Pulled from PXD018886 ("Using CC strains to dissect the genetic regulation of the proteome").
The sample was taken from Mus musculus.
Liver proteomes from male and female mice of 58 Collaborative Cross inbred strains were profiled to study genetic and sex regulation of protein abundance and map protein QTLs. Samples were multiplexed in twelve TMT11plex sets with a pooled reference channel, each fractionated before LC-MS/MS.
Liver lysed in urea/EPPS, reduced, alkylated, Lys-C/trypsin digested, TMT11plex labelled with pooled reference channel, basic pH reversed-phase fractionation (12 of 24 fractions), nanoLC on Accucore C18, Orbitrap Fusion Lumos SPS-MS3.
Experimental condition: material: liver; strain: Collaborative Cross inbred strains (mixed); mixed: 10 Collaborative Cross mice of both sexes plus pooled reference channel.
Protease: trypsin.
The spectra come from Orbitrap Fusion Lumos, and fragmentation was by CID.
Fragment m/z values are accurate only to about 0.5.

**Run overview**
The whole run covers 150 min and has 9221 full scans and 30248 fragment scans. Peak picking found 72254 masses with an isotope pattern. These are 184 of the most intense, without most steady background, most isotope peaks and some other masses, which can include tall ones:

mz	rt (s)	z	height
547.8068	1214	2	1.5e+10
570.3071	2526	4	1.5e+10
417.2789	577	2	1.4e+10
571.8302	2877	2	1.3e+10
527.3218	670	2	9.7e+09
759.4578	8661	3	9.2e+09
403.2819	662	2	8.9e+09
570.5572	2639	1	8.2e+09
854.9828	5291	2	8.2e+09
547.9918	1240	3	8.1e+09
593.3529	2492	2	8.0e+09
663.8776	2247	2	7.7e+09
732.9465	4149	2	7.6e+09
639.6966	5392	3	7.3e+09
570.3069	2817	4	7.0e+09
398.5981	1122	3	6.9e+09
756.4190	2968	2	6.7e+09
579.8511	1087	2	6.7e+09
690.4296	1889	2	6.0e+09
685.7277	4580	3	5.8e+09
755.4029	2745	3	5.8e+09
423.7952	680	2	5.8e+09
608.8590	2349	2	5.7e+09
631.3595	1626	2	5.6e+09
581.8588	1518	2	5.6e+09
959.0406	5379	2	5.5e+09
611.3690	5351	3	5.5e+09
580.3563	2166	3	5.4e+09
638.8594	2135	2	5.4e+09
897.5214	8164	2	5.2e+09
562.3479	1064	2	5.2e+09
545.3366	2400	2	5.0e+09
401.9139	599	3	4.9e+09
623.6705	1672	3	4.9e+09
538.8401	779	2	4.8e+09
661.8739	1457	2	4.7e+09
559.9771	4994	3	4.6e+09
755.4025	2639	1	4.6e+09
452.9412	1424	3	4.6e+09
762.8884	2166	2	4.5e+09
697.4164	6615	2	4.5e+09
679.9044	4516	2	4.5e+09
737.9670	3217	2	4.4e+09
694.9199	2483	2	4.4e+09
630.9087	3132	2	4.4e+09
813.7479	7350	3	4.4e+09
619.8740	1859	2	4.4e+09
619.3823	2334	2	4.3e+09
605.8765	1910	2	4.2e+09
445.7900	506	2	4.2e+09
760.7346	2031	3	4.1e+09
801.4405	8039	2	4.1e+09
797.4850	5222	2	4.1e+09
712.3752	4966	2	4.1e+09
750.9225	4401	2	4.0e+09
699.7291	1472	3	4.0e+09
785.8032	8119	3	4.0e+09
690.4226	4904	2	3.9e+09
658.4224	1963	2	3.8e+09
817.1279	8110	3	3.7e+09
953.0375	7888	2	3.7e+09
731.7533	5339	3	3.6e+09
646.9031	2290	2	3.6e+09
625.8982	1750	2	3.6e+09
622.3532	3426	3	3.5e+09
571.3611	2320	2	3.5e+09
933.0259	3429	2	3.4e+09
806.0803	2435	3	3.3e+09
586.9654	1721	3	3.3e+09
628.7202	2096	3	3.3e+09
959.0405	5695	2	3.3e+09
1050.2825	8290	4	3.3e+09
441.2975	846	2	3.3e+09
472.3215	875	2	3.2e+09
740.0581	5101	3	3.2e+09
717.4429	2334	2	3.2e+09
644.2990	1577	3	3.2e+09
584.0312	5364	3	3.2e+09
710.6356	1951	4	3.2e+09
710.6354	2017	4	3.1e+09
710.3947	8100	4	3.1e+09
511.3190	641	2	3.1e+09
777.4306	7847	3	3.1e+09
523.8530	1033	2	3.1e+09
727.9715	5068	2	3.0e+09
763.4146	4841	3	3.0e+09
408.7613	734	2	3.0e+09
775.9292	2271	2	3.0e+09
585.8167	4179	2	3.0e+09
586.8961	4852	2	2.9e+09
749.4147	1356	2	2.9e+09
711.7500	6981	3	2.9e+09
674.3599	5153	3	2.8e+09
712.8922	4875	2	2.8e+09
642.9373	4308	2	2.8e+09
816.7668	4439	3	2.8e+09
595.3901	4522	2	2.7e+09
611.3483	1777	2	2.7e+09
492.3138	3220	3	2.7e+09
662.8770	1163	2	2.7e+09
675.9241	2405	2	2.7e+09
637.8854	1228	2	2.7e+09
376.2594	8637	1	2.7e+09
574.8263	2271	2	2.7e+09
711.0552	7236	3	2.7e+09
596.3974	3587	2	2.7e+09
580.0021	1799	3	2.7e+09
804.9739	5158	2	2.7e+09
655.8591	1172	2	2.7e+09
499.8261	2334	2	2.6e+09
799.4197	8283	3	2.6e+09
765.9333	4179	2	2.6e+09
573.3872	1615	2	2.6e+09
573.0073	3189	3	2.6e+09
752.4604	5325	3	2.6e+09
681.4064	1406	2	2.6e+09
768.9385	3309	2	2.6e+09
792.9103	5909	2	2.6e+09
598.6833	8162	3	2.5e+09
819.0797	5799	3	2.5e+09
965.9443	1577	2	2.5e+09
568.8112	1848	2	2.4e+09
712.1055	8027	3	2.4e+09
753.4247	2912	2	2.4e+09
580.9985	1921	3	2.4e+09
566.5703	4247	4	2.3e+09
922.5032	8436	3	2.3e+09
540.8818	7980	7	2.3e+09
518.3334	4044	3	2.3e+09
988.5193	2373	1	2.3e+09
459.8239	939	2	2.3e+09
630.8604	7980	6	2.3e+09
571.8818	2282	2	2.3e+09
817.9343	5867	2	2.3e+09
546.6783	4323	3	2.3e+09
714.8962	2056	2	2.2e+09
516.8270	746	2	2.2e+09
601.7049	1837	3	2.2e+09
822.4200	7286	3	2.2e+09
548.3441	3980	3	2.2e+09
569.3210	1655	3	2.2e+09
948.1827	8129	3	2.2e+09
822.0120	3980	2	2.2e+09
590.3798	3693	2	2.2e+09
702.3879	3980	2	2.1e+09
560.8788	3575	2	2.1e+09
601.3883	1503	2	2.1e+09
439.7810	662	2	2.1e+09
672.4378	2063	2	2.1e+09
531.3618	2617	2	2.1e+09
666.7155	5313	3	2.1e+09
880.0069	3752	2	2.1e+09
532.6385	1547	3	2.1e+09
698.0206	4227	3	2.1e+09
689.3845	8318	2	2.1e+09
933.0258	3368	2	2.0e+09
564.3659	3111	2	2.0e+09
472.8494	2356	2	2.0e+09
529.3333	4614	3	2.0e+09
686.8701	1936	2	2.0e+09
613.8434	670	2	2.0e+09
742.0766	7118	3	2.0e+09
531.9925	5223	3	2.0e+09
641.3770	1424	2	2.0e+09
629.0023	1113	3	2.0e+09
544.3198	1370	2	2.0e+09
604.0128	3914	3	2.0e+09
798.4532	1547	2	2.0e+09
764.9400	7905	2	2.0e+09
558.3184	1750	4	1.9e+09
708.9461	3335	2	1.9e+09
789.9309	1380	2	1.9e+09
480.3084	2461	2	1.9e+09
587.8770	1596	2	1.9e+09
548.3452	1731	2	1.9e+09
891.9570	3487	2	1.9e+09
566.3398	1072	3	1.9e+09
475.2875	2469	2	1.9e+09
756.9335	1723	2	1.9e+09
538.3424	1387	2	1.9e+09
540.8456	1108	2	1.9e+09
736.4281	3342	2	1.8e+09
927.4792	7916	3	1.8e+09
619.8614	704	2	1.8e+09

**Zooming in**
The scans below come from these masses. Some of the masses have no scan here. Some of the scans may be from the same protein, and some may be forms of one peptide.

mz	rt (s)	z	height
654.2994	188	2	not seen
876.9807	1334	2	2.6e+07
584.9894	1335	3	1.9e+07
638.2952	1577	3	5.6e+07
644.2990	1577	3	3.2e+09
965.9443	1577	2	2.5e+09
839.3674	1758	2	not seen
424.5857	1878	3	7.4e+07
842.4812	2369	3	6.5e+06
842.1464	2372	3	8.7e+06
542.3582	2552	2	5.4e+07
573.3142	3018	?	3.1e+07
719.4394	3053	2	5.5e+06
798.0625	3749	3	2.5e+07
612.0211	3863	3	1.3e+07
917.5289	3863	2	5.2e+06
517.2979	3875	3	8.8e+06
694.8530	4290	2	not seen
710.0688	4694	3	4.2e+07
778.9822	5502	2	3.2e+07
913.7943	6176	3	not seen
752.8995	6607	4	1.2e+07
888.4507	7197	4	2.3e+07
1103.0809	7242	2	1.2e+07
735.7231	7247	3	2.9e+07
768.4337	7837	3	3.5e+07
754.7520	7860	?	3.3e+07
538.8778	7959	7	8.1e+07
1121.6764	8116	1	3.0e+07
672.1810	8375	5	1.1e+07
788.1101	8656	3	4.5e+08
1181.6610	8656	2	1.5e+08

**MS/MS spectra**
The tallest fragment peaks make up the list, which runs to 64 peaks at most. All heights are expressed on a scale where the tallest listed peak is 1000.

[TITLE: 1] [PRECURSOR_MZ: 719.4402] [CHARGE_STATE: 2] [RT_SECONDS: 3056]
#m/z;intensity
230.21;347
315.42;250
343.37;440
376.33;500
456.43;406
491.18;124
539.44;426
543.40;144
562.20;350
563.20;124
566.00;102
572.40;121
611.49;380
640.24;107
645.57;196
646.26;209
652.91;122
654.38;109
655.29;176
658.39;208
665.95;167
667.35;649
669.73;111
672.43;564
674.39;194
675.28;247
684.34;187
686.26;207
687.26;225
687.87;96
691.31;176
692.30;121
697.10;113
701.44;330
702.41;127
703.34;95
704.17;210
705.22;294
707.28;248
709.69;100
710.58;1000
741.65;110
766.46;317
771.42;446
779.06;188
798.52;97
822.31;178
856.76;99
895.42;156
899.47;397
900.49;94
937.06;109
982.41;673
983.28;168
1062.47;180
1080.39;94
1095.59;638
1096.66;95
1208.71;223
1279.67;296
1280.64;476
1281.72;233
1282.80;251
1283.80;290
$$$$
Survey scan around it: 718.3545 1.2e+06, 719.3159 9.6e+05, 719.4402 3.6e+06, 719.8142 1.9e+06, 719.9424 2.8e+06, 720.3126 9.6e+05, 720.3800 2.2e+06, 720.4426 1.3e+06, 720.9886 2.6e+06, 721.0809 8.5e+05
Peak identities: 376.33 (y1); 539.44 (y2); 667.35 (y3); 766.46 (y4); 895.42 (y5); 982.41 (y6); 1095.59 (y7); 343.37 (b1); 456.43 (b2); 543.40 (b3); 672.43 (b4); 771.42 (b5); 899.47 (b6); 1062.47 (b7); 654.38 (b4-H2O); 315.42 (a1); 710.58 (precursor-H2O++); 900.49 (b6 iso1); 983.28 (y6 iso1); 1096.66 (y7 iso1)
First choice: [TMT6plex]-LLSEVQYK[TMT6plex] (99%)
Protein: U3 small nucleolar RNA-associated protein 6 homolog (Utp6, Q8VCY6)

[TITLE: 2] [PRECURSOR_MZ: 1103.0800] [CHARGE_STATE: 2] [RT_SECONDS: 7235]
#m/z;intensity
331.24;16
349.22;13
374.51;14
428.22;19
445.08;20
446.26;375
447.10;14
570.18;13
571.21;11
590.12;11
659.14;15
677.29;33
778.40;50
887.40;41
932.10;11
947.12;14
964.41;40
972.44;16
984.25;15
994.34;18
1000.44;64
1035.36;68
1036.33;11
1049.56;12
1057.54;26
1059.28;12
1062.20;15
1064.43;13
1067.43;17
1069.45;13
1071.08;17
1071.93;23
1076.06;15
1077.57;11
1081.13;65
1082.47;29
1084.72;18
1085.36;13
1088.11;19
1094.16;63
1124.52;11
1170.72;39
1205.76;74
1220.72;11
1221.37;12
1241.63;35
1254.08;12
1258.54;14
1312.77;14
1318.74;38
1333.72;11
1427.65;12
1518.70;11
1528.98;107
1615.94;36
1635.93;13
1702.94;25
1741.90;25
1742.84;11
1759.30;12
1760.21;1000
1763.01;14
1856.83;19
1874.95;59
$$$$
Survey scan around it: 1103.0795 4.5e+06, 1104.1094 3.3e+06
Peak identities: 778.40 (y7); 964.41 (y8); 1035.36 (y9); 1205.76 (y11); 1318.74 (y12); 1528.98 (y14); 1615.94 (y15); 1702.94 (y16); 1760.21 (y17); 1874.95 (y18); 446.26 (b2); 677.29 (b5); 887.40 (b7); 1000.44 (b8); 1170.72 (b10); 1241.63 (b11); 1741.90 (y17-H2O); 1082.47 (b9-NH3); 1094.16 (precursor-H2O++); 447.10 (b2 iso1); 1036.33 (y9 iso1)
First choice: [TMT6plex]-TN[Deamidated]GSSPLLVAAWGAC[Carbamidomethyl]TLTR (98%)
Protein: ATP-dependent (S)-NAD(P)H-hydrate dehydratase (Naxd, Q9CZ42)

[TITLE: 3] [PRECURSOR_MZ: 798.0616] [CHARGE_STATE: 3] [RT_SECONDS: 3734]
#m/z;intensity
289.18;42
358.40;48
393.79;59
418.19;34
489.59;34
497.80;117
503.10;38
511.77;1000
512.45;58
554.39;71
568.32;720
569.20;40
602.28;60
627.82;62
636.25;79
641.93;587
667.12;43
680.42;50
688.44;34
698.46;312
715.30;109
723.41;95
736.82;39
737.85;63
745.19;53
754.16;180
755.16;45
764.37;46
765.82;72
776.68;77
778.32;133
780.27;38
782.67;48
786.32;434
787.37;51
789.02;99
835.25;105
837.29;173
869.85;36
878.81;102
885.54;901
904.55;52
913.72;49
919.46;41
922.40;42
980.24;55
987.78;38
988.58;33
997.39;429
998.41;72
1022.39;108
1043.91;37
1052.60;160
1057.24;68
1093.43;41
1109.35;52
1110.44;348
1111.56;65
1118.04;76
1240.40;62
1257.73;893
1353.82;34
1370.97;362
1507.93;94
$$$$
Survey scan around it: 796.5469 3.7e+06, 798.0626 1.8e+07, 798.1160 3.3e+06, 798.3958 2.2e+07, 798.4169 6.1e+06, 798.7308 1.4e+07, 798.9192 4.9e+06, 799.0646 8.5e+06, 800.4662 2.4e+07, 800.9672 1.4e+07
Peak identities: 418.19 (y3); 636.25 (y5); 723.41 (y6); 837.29 (y7); 997.39 (y8); 1110.44 (y9); 1257.73 (y10); 1507.93 (y12); 754.16 (y12++); 602.28 (b4); 715.30 (b5); 786.32 (b6); 885.54 (b7); 1022.39 (b8); 511.77 (b8++); 568.32 (b9++); 641.93 (b10++); 698.46 (b11++); 778.32 (b12++); 835.25 (b13++); 878.81 (b14++); 922.40 (b15++); 1052.60 (b17++); 1093.43 (y9-NH3); 787.37 (b6 iso1); 998.41 (y8 iso1); 1111.56 (y9 iso1)
First choice: [TMT6plex]-SNNGLAVHIFLC[Carbamidomethyl]NSSMENR (99%)
Protein: Homogentisate 1,2-dioxygenase (Hgd, O09173)

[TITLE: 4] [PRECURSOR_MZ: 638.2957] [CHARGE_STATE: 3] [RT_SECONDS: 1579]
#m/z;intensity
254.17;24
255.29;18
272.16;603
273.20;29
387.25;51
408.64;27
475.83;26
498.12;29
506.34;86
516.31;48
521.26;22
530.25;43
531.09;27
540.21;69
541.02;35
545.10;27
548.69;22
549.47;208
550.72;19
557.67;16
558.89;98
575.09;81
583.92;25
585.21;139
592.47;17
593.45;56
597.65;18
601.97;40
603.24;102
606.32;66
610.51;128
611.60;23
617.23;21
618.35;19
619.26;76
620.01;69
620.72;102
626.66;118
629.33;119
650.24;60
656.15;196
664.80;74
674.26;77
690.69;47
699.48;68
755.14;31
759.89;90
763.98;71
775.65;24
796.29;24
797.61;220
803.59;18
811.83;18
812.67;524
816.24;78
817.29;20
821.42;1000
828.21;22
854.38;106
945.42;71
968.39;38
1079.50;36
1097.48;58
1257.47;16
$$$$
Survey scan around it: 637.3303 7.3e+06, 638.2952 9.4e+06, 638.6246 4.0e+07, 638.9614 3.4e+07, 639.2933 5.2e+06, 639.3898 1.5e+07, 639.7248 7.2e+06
Peak identities: 272.16 (y2); 387.25 (y3); 516.31 (y4); 585.21 (y5); 656.15 (y6); 816.24 (y7); 408.64 (y7++); 945.42 (y8); 530.25 (y9++); 558.89 (y10++); 506.34 (b2); 593.45 (b3); 650.24 (b4); 797.61 (b5); 854.38 (b6); 968.39 (b7); 1097.48 (b8); 549.47 (b8++); 1257.47 (b9); 629.33 (b9++); 664.80 (b10++); 699.48 (b11++); 763.98 (b12++); 821.42 (b13++); 254.17 (y2-H2O); 498.12 (y4-H2O); 475.83 (b7-H2O++); 1079.50 (b8-H2O); 812.67 (b13-H2O++); 620.72 (b9-H2O++ or b9-NH3++); 817.29 (y7 iso1)
First choice: [TMT6plex]-YISGFGNEC[Carbamidomethyl]AS[Dehydrated]EDPR (85%); else something unlisted (15%)
Protein: Homogentisate 1,2-dioxygenase (Hgd, O09173)

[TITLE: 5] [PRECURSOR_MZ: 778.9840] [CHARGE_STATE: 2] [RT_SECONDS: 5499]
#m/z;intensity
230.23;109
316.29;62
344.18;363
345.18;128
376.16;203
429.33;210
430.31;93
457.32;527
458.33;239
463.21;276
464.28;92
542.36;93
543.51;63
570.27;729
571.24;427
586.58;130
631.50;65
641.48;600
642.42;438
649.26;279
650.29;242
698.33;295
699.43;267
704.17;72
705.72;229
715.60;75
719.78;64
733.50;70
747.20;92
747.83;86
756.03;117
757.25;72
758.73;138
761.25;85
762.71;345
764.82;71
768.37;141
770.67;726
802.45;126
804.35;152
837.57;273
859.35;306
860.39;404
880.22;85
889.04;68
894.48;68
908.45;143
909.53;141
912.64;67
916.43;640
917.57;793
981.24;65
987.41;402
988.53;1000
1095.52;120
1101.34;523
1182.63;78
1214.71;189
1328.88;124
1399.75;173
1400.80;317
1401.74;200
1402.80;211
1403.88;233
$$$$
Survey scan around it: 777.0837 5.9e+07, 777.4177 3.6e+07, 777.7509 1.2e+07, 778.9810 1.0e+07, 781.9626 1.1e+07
Peak identities: 376.16 (y1); 463.21 (y2); 649.26 (y3); 859.35 (y5); 916.43 (y6); 987.41 (y7); 344.18 (b1); 457.32 (b2); 570.27 (b3); 641.48 (b4); 698.33 (b5); 908.45 (b7); 316.29 (a1); 429.33 (a2); 542.36 (a3); 464.28 (y2 iso1)
First choice: [TMT6plex]-NLLAGPIWSK[TMT6plex] (99%)
Protein: tRNA endonuclease ANKZF1 (Ankzf1, Q80UU1)

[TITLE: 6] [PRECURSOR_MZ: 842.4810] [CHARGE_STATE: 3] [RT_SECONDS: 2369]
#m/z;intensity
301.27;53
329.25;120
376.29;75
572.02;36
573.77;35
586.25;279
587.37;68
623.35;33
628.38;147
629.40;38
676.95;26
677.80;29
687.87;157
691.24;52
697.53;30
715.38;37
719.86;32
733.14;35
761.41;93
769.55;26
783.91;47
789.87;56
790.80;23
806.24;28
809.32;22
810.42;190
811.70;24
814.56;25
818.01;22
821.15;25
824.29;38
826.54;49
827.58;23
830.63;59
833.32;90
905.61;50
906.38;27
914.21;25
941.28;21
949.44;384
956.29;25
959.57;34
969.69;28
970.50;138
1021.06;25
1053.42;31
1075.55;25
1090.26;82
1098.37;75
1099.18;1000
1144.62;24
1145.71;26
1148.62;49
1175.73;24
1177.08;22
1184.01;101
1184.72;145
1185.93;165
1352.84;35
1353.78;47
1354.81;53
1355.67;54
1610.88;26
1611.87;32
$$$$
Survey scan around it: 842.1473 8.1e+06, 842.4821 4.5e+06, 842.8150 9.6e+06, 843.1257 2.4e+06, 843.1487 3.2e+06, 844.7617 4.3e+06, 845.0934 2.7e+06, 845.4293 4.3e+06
Peak identities: 376.29 (y1); 715.38 (y4); 959.57 (y6); 1144.62 (y8); 1354.81 (y10); 677.80 (y10++); 914.21 (y12++); 949.44 (y13++); 1099.18 (y16++); 329.25 (b1); 628.38 (b4); 814.56 (b6); 719.86 (b10++); 783.91 (b11++); 970.50 (b14++); 1075.55 (b16++); 697.53 (y4-H2O); 826.54 (y5-H2O); 1090.26 (y16-H2O++); 301.27 (a1); 586.25 (b7++ or y3); 1355.67 (y10 iso1)
First choice: [TMT6plex]-VPSDAN[Deamidated]K[TMT6plex]PLGQDEEPLK[TMT6plex] (85%); else something unlisted (15%)
Protein: tRNA endonuclease ANKZF1 (Ankzf1, Q80UU1)

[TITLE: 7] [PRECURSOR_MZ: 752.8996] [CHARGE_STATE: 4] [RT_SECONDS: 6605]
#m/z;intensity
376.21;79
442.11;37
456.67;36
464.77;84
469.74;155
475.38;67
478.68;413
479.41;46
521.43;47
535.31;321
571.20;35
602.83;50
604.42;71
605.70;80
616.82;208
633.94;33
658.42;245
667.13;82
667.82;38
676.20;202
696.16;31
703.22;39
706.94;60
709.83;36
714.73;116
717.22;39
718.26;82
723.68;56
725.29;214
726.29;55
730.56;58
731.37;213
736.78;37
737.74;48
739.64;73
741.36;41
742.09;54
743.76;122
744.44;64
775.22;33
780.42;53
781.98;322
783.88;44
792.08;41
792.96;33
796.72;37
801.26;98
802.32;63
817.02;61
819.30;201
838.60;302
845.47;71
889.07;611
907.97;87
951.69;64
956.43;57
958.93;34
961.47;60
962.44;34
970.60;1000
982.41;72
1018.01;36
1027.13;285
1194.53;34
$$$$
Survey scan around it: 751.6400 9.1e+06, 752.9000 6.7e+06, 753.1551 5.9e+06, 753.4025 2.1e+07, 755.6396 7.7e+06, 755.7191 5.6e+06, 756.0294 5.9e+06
Peak identities: 376.21 (y1); 475.38 (y2); 604.42 (y3); 982.41 (y6); 1194.53 (y8); 725.29 (y10++); 781.98 (y11++); 838.60 (y12++); 970.60 (y14++); 1027.13 (y15++); 442.11 (b2); 571.20 (b3); 718.26 (b4); 819.30 (b5); 478.68 (b6++); 535.31 (b7++); 616.82 (b8++); 780.42 (b11++); 907.97 (b13++); 801.26 (b5-H2O); 658.42 (b9-H2O++); 676.20 (y9++ or b15+++); 714.73 (b10-H2O++ or b16+++); 889.07 (y13++ or y20+++); 802.32 (b5-H2O iso1)
First choice: [TMT6plex]-DD[Dehydrated]EFTHLYTLIVRPDNTYEVK[TMT6plex] (40%); else [TMT6plex]-D[Dehydrated]DEFTHLYTLIVRPDNTYEVK[TMT6plex] (40%); else [TMT6plex]-DDE[Dehydrated]FTHLYTLIVRPDNTYEVK[TMT6plex] (10%)
The doubt is over which residue is modified.
Protein: Calreticulin (Calr, P14211)

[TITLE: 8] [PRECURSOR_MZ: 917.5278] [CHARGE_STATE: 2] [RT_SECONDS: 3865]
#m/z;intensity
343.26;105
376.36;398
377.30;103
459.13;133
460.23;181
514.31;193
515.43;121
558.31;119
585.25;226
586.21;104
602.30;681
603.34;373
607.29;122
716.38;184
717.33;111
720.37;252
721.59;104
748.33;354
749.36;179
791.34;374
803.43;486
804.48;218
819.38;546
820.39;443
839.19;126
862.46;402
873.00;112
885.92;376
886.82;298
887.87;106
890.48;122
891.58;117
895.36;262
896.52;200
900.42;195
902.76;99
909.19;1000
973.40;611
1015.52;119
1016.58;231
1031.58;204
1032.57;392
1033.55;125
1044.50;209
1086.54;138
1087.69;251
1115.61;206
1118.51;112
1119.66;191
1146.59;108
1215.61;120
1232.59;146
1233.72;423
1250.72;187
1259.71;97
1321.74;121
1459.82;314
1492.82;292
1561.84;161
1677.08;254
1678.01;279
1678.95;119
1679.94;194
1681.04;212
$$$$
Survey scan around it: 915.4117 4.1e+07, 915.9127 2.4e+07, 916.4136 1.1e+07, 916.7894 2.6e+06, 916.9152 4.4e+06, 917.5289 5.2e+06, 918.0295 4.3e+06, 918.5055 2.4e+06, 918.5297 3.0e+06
Peak identities: 376.36 (y1); 602.30 (y3); 716.38 (y4); 803.43 (y5); 1015.52 (y7); 1086.54 (y8); 343.26 (b1); 514.31 (b3); 585.25 (b4); 748.33 (b5); 819.38 (b6); 1031.58 (b8); 1118.51 (b9); 1232.59 (b10); 900.42 (b7-H2O); 1215.61 (b10-NH3); 720.37 (a5); 890.48 (a7); 377.30 (y1 iso1); 586.21 (b4 iso1); 717.33 (y4 iso1); 749.36 (b5 iso1); 804.48 (y5 iso1)
First choice: [TMT6plex]-IGNAYAVLSNPEK[TMT6plex] (99%)
Protein: DnaJ homolog subfamily B member 14 (Dnajb14, Q149L6)

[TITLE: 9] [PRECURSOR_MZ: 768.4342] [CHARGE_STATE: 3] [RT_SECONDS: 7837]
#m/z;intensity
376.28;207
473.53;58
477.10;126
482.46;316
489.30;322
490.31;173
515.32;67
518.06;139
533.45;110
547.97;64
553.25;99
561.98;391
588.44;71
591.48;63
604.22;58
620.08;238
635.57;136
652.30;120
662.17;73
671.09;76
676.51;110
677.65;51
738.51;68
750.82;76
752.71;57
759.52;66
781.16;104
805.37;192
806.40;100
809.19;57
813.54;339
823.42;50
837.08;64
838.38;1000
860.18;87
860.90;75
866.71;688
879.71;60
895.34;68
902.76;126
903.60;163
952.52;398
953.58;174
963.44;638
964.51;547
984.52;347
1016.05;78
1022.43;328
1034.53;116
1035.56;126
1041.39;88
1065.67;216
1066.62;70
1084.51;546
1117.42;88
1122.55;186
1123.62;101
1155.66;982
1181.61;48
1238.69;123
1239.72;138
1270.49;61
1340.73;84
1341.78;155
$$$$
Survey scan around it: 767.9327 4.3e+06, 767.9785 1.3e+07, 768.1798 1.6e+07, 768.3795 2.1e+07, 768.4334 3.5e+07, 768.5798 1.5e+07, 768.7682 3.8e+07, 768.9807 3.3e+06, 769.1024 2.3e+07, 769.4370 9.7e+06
Peak identities: 515.32 (y4); 652.30 (y5); 866.71 (y7); 963.44 (y8); 482.46 (y8++); 1034.53 (y9); 518.06 (y9++); 1181.61 (y10); 591.48 (y10++); 1238.69 (y11); 620.08 (y11++); 676.51 (y12++); 604.22 (b3); 805.37 (b6); 952.52 (b7); 1065.67 (b8); 533.45 (b8++); 1122.55 (b9); 561.98 (b9++); 635.57 (b10++); 1340.73 (b11); 671.09 (b11++); 806.40 (b6 iso1); 953.58 (b7 iso1); 1066.62 (b8 iso1); 1123.62 (b9 iso1)
First choice: [TMT6plex]-FLNSGGFIGFAPTIHQIVR (99%)
Protein: Multifunctional procollagen lysine hydroxylase and glycosyltransferase LH3 (Plod3, Q9R0E1)

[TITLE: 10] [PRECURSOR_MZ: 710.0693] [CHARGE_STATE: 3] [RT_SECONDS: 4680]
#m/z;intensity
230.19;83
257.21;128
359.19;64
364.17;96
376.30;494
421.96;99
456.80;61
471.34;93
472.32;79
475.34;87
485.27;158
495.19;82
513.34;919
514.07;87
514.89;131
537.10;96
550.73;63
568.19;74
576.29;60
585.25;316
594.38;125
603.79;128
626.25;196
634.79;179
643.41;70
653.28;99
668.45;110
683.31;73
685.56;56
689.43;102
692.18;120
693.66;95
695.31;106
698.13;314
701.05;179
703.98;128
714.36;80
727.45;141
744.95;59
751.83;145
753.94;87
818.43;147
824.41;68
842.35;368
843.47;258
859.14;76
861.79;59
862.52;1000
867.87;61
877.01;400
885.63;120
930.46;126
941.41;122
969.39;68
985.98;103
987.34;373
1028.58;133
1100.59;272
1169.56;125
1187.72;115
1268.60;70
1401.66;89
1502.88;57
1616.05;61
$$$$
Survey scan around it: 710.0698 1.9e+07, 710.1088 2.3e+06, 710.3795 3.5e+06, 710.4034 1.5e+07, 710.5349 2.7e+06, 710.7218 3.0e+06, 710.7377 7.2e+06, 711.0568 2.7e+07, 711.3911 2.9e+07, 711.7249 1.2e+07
Peak identities: 376.30 (y1); 513.34 (y2); 257.21 (y2++); 626.25 (y3); 727.45 (y4); 364.17 (y4++); 842.35 (y5); 421.96 (y5++); 941.41 (y6); 471.34 (y6++); 1028.58 (y7); 514.89 (y7++); 643.41 (y10++); 885.63 (y14++); 714.36 (b4); 930.46 (b6); 987.34 (b7); 1100.59 (b8); 550.73 (b8++); 1187.72 (b9); 594.38 (b9++); 1401.66 (b11); 1502.88 (b12); 751.83 (b12++); 877.01 (b14++); 824.41 (y5-H2O); 485.27 (b7-H2O++); 1169.56 (b9-H2O); 867.87 (b14-H2O++); 585.25 (b9-H2O++ or b3)
First choice: [TMT6plex]-ELLEESGLSVDTLHK[TMT6plex] (99%)
Protein: Oxidized purine nucleoside triphosphate hydrolase (Nudt1, P53368)

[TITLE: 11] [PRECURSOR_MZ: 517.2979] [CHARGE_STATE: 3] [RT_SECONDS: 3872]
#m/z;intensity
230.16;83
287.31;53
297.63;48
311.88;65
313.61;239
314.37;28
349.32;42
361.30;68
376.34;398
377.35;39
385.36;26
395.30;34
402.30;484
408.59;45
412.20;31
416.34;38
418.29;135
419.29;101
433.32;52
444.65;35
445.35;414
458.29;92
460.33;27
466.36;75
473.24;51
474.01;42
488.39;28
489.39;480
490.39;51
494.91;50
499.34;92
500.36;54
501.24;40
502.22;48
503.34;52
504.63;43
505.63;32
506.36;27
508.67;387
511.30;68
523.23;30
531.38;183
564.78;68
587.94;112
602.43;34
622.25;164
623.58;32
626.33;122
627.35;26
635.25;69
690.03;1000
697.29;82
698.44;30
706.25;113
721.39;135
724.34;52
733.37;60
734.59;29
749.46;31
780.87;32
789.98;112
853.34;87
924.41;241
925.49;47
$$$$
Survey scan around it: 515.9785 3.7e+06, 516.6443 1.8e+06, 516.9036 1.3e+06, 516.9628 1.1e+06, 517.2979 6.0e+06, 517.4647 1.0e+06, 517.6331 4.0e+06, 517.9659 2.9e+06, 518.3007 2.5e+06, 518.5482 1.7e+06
Peak identities: 376.34 (y1); 489.39 (y2); 626.33 (y3); 313.61 (y3++); 697.29 (y4); 458.29 (y6++); 635.25 (b3); 706.25 (b4); 853.34 (b5); 924.41 (b6); 531.38 (b7++); 587.94 (b8++); 418.29 (b5-H2O++); 377.35 (y1 iso1); 490.39 (y2 iso1); 627.35 (y3 iso1); 698.44 (y4 iso1); 925.49 (b6 iso1)
First choice: [TMT6plex]-FEEAFAHLK[TMT6plex] (99%)
Protein: U3 small nucleolar RNA-associated protein 6 homolog (Utp6, Q8VCY6)

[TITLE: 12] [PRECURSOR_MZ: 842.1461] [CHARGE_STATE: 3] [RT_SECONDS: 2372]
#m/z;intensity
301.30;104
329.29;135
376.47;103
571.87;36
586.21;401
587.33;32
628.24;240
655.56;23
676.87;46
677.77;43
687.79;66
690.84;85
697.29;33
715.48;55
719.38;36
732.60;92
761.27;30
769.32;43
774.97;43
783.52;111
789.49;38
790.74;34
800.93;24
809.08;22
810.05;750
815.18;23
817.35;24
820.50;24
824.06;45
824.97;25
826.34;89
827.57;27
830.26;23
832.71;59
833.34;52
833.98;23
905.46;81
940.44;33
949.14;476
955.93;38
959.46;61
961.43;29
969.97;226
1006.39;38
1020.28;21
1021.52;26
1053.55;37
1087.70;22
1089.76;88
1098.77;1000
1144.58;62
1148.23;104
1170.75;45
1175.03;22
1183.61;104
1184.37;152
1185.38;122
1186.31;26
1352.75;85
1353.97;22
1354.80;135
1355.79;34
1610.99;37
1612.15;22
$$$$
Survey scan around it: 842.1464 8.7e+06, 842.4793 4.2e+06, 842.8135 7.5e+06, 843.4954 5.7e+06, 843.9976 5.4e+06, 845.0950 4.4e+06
Compared with scan 6, this peptide measures about 1.00 Da lighter. Recurring here: that scan's b11++, y1, y4, y6, y8, y10, y13++ and y16++.
Peak identities: 376.47 (y1); 586.21 (y3); 715.48 (y4); 959.46 (y6); 1087.70 (y7); 1144.58 (y8); 1354.80 (y10); 949.14 (y13++); 1098.77 (y16++); 329.29 (b1); 628.24 (b4); 1170.75 (b7); 690.84 (b9++); 719.38 (b10++); 783.52 (b11++); 905.46 (b13++); 969.97 (b14++); 826.34 (y5-H2O); 1089.76 (y16-H2O++); 301.30 (a1); 587.33 (y3 iso1); 1355.79 (y10 iso1)
First choice: [TMT6plex]-VPSDANK[TMT6plex]PLGQDEEPLK[TMT6plex] (99%)
Protein: tRNA endonuclease ANKZF1 (Ankzf1, Q80UU1)

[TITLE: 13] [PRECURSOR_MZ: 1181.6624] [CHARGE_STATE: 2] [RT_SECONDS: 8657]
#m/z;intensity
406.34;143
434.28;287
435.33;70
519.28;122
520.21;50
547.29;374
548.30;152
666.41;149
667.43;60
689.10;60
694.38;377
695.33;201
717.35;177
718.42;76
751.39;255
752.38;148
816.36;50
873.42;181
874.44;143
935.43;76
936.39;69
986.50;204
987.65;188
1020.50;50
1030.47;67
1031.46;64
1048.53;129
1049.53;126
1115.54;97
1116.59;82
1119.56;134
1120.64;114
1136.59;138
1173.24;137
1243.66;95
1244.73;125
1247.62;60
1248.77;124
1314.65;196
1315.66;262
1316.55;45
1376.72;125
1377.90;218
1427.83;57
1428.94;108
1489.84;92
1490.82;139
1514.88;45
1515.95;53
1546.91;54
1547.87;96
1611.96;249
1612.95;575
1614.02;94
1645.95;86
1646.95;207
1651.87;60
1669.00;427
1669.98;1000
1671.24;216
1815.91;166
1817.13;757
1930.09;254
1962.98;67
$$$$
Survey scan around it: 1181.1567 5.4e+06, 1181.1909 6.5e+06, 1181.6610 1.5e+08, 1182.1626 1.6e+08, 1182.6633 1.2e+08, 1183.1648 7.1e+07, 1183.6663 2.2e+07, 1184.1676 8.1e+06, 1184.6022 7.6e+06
Peak identities: 717.35 (y6); 816.36 (y7); 873.42 (y8); 986.50 (y9); 1115.54 (y10); 1243.66 (y11); 1314.65 (y12); 1427.83 (y13); 1514.88 (y14); 1611.96 (y15); 1669.00 (y16); 1815.91 (y17); 434.28 (b2); 547.29 (b3); 694.38 (b4); 751.39 (b5); 935.43 (b7); 1048.53 (b8); 1119.56 (b9); 1247.62 (b10); 1376.72 (b11); 1489.84 (b12); 1546.91 (b13); 1645.95 (b14); 1651.87 (y16-NH3); 1030.47 (b8-H2O); 406.34 (a2); 519.28 (a3); 666.41 (a4); 1020.50 (a8); 435.33 (b2 iso1); 548.30 (b3 iso1); 695.33 (b4 iso1); 718.42 (y6 iso1); 752.38 (b5 iso1); 1116.59 (y10 iso1); 1120.64 (b9 iso1); 1515.95 (y14 iso1)
First choice: [TMT6plex]-GFLFGPSLAQELGVGC[Carbamidomethyl]VLIR (99%)
Protein: Adenine phosphoribosyltransferase (Aprt, P08030)

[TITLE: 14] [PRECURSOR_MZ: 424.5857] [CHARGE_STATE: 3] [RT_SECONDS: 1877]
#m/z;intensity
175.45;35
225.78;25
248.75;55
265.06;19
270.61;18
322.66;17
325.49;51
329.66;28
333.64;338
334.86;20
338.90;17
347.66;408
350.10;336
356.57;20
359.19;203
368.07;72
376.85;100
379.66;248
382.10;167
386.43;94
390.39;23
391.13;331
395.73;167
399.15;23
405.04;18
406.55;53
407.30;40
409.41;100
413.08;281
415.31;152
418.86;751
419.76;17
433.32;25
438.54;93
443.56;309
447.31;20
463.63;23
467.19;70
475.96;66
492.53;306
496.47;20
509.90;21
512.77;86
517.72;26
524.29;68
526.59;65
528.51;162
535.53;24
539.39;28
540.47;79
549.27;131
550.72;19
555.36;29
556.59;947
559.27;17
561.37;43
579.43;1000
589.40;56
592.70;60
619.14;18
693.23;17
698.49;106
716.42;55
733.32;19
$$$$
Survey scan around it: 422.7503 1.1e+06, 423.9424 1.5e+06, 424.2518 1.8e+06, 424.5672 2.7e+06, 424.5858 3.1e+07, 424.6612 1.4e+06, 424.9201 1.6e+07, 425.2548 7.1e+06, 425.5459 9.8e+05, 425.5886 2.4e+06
Peak identities: 175.45 (y1); 492.53 (y4); 579.43 (y5); 359.19 (y6++); 443.56 (b2); 556.59 (b3); 347.66 (b4++); 391.13 (b5++); 475.96 (b7++); 549.27 (b8++); 382.10 (b5-H2O++); 438.54 (b6-H2O++); 528.51 (a3); 415.31 (y7++ or a2); 418.86 (precursor-H2O+++)
First choice: [TMT6plex]-VNIHSIGFR (99%)
Protein: Galectin-8 (Lgals8, Q9JL15)

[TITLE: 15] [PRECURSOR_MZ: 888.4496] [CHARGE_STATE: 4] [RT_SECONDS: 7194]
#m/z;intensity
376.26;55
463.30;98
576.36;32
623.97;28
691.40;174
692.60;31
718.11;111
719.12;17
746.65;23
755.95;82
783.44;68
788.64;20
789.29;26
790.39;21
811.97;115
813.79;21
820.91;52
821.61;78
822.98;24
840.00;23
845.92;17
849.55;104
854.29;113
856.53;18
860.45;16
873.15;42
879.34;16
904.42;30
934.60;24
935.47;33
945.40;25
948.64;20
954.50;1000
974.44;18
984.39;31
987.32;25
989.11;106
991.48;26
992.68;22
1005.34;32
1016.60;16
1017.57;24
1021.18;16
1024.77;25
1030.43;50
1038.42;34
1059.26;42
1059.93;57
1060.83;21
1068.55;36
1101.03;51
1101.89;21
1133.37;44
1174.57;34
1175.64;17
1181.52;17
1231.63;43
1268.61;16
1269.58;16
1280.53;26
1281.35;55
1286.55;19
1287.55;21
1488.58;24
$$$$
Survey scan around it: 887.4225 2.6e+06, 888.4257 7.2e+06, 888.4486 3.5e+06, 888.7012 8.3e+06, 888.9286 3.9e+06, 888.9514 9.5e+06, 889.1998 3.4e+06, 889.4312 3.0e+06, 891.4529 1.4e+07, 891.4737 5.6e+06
Peak identities: 376.26 (y1); 463.30 (y2); 576.36 (y3); 691.40 (y4); 904.42 (y6); 991.48 (y7); 954.50 (b14++); 1101.03 (b17++); 1174.57 (b18++); 1280.53 (b20++)
First choice: [TMT6plex]-DYC[Carbamidomethyl]SNHLQESLDSEPPVFLVSNVDISK[TMT6plex] (99%)
Protein: T-cell-specific guanine nucleotide triphosphate-binding protein 1 (Tgtp1, Q62293)

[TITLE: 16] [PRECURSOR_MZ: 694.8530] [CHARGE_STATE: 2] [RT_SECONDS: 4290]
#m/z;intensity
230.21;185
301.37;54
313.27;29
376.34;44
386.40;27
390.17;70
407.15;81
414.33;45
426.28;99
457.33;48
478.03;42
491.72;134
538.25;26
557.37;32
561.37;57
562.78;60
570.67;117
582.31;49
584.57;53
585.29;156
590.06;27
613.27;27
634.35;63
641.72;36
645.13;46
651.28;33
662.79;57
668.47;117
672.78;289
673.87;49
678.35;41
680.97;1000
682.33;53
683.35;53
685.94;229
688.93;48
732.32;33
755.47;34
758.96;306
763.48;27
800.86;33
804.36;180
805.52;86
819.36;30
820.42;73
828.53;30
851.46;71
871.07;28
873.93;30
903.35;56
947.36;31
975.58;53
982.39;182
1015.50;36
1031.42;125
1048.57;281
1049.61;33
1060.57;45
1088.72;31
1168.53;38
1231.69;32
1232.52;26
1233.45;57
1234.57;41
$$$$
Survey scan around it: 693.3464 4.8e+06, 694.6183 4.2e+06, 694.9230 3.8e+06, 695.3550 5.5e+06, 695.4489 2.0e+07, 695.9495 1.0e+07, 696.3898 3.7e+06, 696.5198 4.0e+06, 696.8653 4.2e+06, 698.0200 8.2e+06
Peak identities: 457.33 (y4); 1060.57 (b9); 685.94 (precursor-H2O++)
First choice: [TMT6plex]-AASEEASGQGPR (90%)
Protein: SH2 domain-containing protein 4A (Sh2d4a, Q9D7V1)

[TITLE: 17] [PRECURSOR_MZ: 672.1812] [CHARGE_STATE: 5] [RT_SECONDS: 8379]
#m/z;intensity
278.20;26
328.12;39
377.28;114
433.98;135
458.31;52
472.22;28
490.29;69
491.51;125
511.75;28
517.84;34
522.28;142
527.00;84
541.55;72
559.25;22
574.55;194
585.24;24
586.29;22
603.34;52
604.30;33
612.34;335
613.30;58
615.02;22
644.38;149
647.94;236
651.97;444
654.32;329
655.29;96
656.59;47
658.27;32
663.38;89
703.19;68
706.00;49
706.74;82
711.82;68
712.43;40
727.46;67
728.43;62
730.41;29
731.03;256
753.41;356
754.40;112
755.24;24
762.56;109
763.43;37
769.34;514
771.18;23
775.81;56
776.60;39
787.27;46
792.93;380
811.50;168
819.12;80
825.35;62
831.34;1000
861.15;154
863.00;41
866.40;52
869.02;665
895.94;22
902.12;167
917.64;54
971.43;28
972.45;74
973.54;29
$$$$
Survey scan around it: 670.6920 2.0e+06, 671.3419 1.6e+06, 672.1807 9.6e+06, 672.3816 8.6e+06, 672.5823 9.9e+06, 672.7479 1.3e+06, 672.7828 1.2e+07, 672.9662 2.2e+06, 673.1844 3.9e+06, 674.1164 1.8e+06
Peak identities: 647.94 (y9++); 811.50 (y12++); 861.15 (y13++); 574.55 (y13+++); 917.64 (y14++); 612.34 (y14+++); 731.03 (y17+++); 769.34 (y18+++); 792.93 (y19+++); 831.34 (y20+++); 902.12 (y22+++); 458.31 (b2); 654.32 (b4); 753.41 (b5); 377.28 (b5++); 433.98 (b6++); 491.51 (b7++); 527.00 (b8++); 762.56 (b12++); 819.12 (b13++); 655.29 (b4 iso1); 754.40 (b5 iso1)
First choice: [TMT6plex]-DIPVVIDADGLWLVAQQPALIHSYHK[TMT6plex] (99%)
Protein: ATP-dependent (S)-NAD(P)H-hydrate dehydratase (Naxd, Q9CZ42)

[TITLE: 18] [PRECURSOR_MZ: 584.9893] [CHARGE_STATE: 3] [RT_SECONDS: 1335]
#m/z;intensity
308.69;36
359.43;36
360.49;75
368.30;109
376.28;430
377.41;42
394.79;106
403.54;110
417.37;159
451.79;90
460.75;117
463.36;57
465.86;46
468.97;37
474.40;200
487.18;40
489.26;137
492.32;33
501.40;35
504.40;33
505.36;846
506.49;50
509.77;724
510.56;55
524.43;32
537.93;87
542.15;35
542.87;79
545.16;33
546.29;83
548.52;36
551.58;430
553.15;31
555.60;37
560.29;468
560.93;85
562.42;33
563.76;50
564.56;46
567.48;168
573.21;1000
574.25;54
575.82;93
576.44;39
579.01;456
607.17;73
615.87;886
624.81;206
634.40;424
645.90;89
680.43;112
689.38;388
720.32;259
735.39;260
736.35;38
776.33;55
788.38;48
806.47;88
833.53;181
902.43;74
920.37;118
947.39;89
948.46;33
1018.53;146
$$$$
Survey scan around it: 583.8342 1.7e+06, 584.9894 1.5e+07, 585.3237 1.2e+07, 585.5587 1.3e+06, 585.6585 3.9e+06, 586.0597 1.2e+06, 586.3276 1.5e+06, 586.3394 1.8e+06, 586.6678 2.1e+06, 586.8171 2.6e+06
Peak identities: 376.28 (y1); 505.36 (y2); 634.40 (y3); 735.39 (y4); 368.30 (y4++); 806.47 (y5); 403.54 (y5++); 920.37 (y6); 460.75 (y6++); 492.32 (b2); 720.32 (b4); 833.53 (b5); 417.37 (b5++); 947.39 (b6); 474.40 (b6++); 1018.53 (b7); 509.77 (b7++); 560.29 (b8++); 624.81 (b9++); 689.38 (b10++); 788.38 (y5-H2O); 394.79 (y5-H2O++); 902.43 (y6-H2O); 451.79 (y6-H2O++); 551.58 (b8-H2O++); 615.87 (b9-H2O++); 680.43 (b10-H2O++); 579.01 (precursor-H2O+++); 377.41 (y1 iso1); 506.49 (y2 iso1); 736.35 (y4 iso1); 948.46 (b6 iso1)
First choice: [TMT6plex]-YVNNLNATEEK[TMT6plex] (99%)
Protein: Superoxide dismutase [Mn], mitochondrial (Sod2, P09671)

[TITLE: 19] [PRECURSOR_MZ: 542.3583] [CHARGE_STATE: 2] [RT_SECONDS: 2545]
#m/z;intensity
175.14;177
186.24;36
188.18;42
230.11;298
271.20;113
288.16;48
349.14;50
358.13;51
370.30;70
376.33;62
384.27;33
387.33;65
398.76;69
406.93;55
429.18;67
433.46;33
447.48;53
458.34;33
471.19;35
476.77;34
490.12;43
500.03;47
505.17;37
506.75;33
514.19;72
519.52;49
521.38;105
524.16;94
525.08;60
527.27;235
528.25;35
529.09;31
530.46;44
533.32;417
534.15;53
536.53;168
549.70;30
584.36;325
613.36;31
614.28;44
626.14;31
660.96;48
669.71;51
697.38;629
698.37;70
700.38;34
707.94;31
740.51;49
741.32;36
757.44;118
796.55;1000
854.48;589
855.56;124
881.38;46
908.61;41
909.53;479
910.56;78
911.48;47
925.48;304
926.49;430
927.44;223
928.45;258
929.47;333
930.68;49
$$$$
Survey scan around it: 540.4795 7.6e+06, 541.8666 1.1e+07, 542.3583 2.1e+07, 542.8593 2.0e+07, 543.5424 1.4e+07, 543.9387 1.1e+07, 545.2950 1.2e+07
Peak identities: 175.14 (y1); 288.16 (y2); 387.33 (y3); 613.36 (y5); 700.38 (y6); 757.44 (y7); 384.27 (b2); 471.19 (b3); 584.36 (b4); 697.38 (b5); 796.55 (b6); 909.53 (b7); 271.20 (y2-NH3); 740.51 (y7-NH3); 533.32 (precursor-H2O++); 698.37 (b5 iso1); 910.56 (b7 iso1)
First choice: [TMT6plex]-PGSLIVIR (99%)
Protein: Galectin-8 (Lgals8, Q9JL15)

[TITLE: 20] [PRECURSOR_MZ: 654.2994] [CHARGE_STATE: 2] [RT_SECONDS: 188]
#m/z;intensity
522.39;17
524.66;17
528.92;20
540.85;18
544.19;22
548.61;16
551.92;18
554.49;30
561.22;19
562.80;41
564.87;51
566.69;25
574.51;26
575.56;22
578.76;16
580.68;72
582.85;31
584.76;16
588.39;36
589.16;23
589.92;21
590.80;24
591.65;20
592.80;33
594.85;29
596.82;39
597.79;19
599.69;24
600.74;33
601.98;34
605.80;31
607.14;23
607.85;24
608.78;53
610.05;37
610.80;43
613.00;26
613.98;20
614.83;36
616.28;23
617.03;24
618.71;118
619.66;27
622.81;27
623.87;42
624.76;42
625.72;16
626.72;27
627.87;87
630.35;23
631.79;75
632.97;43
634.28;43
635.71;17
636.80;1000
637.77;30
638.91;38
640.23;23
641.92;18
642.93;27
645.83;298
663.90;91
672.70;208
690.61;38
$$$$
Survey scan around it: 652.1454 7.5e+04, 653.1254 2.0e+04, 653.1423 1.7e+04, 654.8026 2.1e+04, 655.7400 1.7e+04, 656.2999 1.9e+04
Peak identities: none made
First choice: no reliable match

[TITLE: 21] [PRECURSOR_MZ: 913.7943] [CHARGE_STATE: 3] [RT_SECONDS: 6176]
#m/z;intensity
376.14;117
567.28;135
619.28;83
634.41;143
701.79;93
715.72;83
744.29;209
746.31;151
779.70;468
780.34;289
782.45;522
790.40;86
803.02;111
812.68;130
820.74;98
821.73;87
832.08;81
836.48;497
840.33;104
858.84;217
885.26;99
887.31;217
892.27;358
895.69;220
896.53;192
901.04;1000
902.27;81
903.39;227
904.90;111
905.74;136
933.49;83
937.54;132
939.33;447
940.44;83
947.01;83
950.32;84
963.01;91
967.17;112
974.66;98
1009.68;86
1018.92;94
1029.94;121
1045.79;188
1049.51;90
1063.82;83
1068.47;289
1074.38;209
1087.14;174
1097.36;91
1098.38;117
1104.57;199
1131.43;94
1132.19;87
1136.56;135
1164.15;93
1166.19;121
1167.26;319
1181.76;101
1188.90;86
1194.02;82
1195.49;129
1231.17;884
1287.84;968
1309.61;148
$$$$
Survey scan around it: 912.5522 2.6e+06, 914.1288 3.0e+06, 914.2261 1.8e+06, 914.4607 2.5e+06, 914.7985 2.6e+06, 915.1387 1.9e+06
Peak identities: 939.33 (y8); 1068.47 (y9); 1181.76 (y10); 1309.61 (y12); 1087.14 (y19++); 567.28 (b3); 634.41 (b9++); 744.29 (b11++); 779.70 (b12++); 836.48 (b13++); 901.04 (b14++); 1074.38 (b17++); 1131.43 (b18++); 1167.26 (b19++); 1231.17 (b20++); 1287.84 (b21++); 892.27 (b6 or b14-H2O++); 940.44 (y8 iso1)
First choice: [TMT6plex]-HSLPDLPYDYGALEPHINAQIM[Oxidation] (99%)
Protein: Superoxide dismutase [Mn], mitochondrial (Sod2, P09671)

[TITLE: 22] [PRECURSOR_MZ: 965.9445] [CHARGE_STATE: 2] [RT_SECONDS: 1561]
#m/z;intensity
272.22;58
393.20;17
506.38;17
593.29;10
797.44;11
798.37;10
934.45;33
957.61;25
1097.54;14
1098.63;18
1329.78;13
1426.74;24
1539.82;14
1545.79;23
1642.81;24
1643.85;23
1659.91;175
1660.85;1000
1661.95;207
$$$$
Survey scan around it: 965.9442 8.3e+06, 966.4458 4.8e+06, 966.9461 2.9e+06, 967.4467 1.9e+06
Compared with scan 4, the neutral mass is about 18.01 Da heavier. The peaks in common include that scan's b2, b3, b5, b8 and y2.
Peak identities: 272.22 (y2); 393.20 (b1); 506.38 (b2); 593.29 (b3); 797.44 (b5); 1097.54 (b8); 1659.91 (b13); 1642.81 (b13-NH3); 1643.85 (b13-NH3 iso1)
First choice: [TMT6plex]-YISGFGNEC[Carbamidomethyl]ASEDPR (90%)
Protein: Homogentisate 1,2-dioxygenase (Hgd, O09173)

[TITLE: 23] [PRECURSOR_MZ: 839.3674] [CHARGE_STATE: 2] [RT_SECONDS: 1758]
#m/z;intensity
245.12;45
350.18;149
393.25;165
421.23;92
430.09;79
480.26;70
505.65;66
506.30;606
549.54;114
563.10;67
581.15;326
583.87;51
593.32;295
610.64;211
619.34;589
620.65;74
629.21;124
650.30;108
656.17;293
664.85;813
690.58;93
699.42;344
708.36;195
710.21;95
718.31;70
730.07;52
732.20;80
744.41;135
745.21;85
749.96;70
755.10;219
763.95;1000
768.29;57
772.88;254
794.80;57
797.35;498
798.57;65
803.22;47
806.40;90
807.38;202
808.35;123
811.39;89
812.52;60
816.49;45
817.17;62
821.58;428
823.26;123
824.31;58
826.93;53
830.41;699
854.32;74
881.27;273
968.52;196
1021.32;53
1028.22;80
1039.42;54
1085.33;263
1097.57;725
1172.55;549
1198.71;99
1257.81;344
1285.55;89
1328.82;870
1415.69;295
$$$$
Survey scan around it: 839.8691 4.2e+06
Compared with scan 22, this peptide measures about 253.15 Da lighter. Recurring here: that scan's b1, b2, b3, b5 and b8.
Peak identities: 350.18 (y3); 421.23 (y4); 581.15 (y5); 710.21 (y6); 881.27 (y8); 1028.22 (y9); 1085.33 (y10); 1172.55 (y11); 1285.55 (y12); 393.25 (b1); 506.30 (b2); 593.32 (b3); 650.30 (b4); 797.35 (b5); 968.52 (b7); 1097.57 (b8); 1328.82 (b10); 1415.69 (b11); 245.12 (y2-H2O); 563.10 (y5-H2O); 830.41 (precursor-H2O++)
First choice: [TMT6plex]-YISGFGNEC[Carbamidomethyl]ASED (99%)
Protein: Homogentisate 1,2-dioxygenase (Hgd, O09173)

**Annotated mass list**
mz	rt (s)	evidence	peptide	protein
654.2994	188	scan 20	unassigned	-
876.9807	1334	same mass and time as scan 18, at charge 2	[TMT6plex]-YVNNLNATEEK[TMT6plex]	Sod2
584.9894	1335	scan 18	[TMT6plex]-YVNNLNATEEK[TMT6plex]	Sod2
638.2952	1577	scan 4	[TMT6plex]-YISGFGNEC[Carbamidomethyl]AS[Dehydrated]EDPR	Hgd
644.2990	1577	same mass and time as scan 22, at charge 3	[TMT6plex]-YISGFGNEC[Carbamidomethyl]ASEDPR	Hgd
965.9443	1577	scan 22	[TMT6plex]-YISGFGNEC[Carbamidomethyl]ASEDPR	Hgd
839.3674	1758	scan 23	[TMT6plex]-YISGFGNEC[Carbamidomethyl]ASED	Hgd
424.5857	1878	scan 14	[TMT6plex]-VNIHSIGFR	Lgals8
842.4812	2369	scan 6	[TMT6plex]-VPSDAN[Deamidated]K[TMT6plex]PLGQDEEPLK[TMT6plex]	Ankzf1
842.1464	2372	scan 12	[TMT6plex]-VPSDANK[TMT6plex]PLGQDEEPLK[TMT6plex]	Ankzf1
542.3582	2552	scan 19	[TMT6plex]-PGSLIVIR	Lgals8
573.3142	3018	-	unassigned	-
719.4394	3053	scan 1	[TMT6plex]-LLSEVQYK[TMT6plex]	Utp6
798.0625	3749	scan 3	[TMT6plex]-SNNGLAVHIFLC[Carbamidomethyl]NSSMENR	Hgd
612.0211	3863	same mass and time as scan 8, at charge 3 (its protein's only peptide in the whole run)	[TMT6plex]-IGNAYAVLSNPEK[TMT6plex]	Dnajb14 (rests on one peptide)
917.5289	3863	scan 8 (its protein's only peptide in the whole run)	[TMT6plex]-IGNAYAVLSNPEK[TMT6plex]	Dnajb14 (rests on one peptide)
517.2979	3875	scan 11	[TMT6plex]-FEEAFAHLK[TMT6plex]	Utp6
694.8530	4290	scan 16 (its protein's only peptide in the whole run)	[TMT6plex]-AASEEASGQGPR	Sh2d4a (rests on one peptide)
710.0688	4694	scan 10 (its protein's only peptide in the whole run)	[TMT6plex]-ELLEESGLSVDTLHK[TMT6plex]	Nudt1 (rests on one peptide)
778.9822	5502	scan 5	[TMT6plex]-NLLAGPIWSK[TMT6plex]	Ankzf1
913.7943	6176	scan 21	[TMT6plex]-HSLPDLPYDYGALEPHINAQIM[Oxidation]	Sod2
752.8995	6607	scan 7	[TMT6plex]-DD[Dehydrated]EFTHLYTLIVRPDNTYEVK[TMT6plex] (site uncertain)	Calr
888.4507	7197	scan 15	[TMT6plex]-DYC[Carbamidomethyl]SNHLQESLDSEPPVFLVSNVDISK[TMT6plex]	Tgtp1
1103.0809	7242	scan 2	[TMT6plex]-TN[Deamidated]GSSPLLVAAWGAC[Carbamidomethyl]TLTR	Naxd
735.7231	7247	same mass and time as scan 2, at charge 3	[TMT6plex]-TN[Deamidated]GSSPLLVAAWGAC[Carbamidomethyl]TLTR	Naxd
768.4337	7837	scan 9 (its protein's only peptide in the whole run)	[TMT6plex]-FLNSGGFIGFAPTIHQIVR	Plod3 (rests on one peptide)
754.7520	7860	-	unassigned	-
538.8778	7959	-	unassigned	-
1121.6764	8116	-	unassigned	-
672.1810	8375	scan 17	[TMT6plex]-DIPVVIDADGLWLVAQQPALIHSYHK[TMT6plex]	Naxd
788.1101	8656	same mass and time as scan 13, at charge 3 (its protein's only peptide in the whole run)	[TMT6plex]-GFLFGPSLAQELGVGC[Carbamidomethyl]VLIR	Aprt (rests on one peptide)
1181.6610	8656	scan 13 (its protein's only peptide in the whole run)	[TMT6plex]-GFLFGPSLAQELGVGC[Carbamidomethyl]VLIR	Aprt (rests on one peptide)

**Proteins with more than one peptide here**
- Scans 1 and 11: 2 peptides of U3 small nucleolar RNA-associated protein 6 homolog (Utp6, Q8VCY6). These scans cover residues 367-374 and 426-434 of its 597 residues.
- Scans 2 and 17: 2 peptides of ATP-dependent (S)-NAD(P)H-hydrate dehydratase (Naxd, Q9CZ42). These scans cover residues 171-196 and 292-310 of its 343 residues.
- Scans 3, 4, 22 and 23: 3 peptides of Homogentisate 1,2-dioxygenase (Hgd, O09173). These scans cover residues 6-20 and 127-145 of its 445 residues.
- Scans 5, 6 and 12: 2 peptides of tRNA endonuclease ANKZF1 (Ankzf1, Q80UU1). These scans cover residues 301-310 and 408-424 of its 748 residues.
- Scans 14 and 19: 2 peptides of Galectin-8 (Lgals8, Q9JL15). These scans cover residues 28-35 and 143-151 of its 316 residues.
- Scans 18 and 21: 2 peptides of Superoxide dismutase [Mn], mitochondrial (Sod2, P09671). These scans cover residues 26-47 and 58-68 of its 222 residues.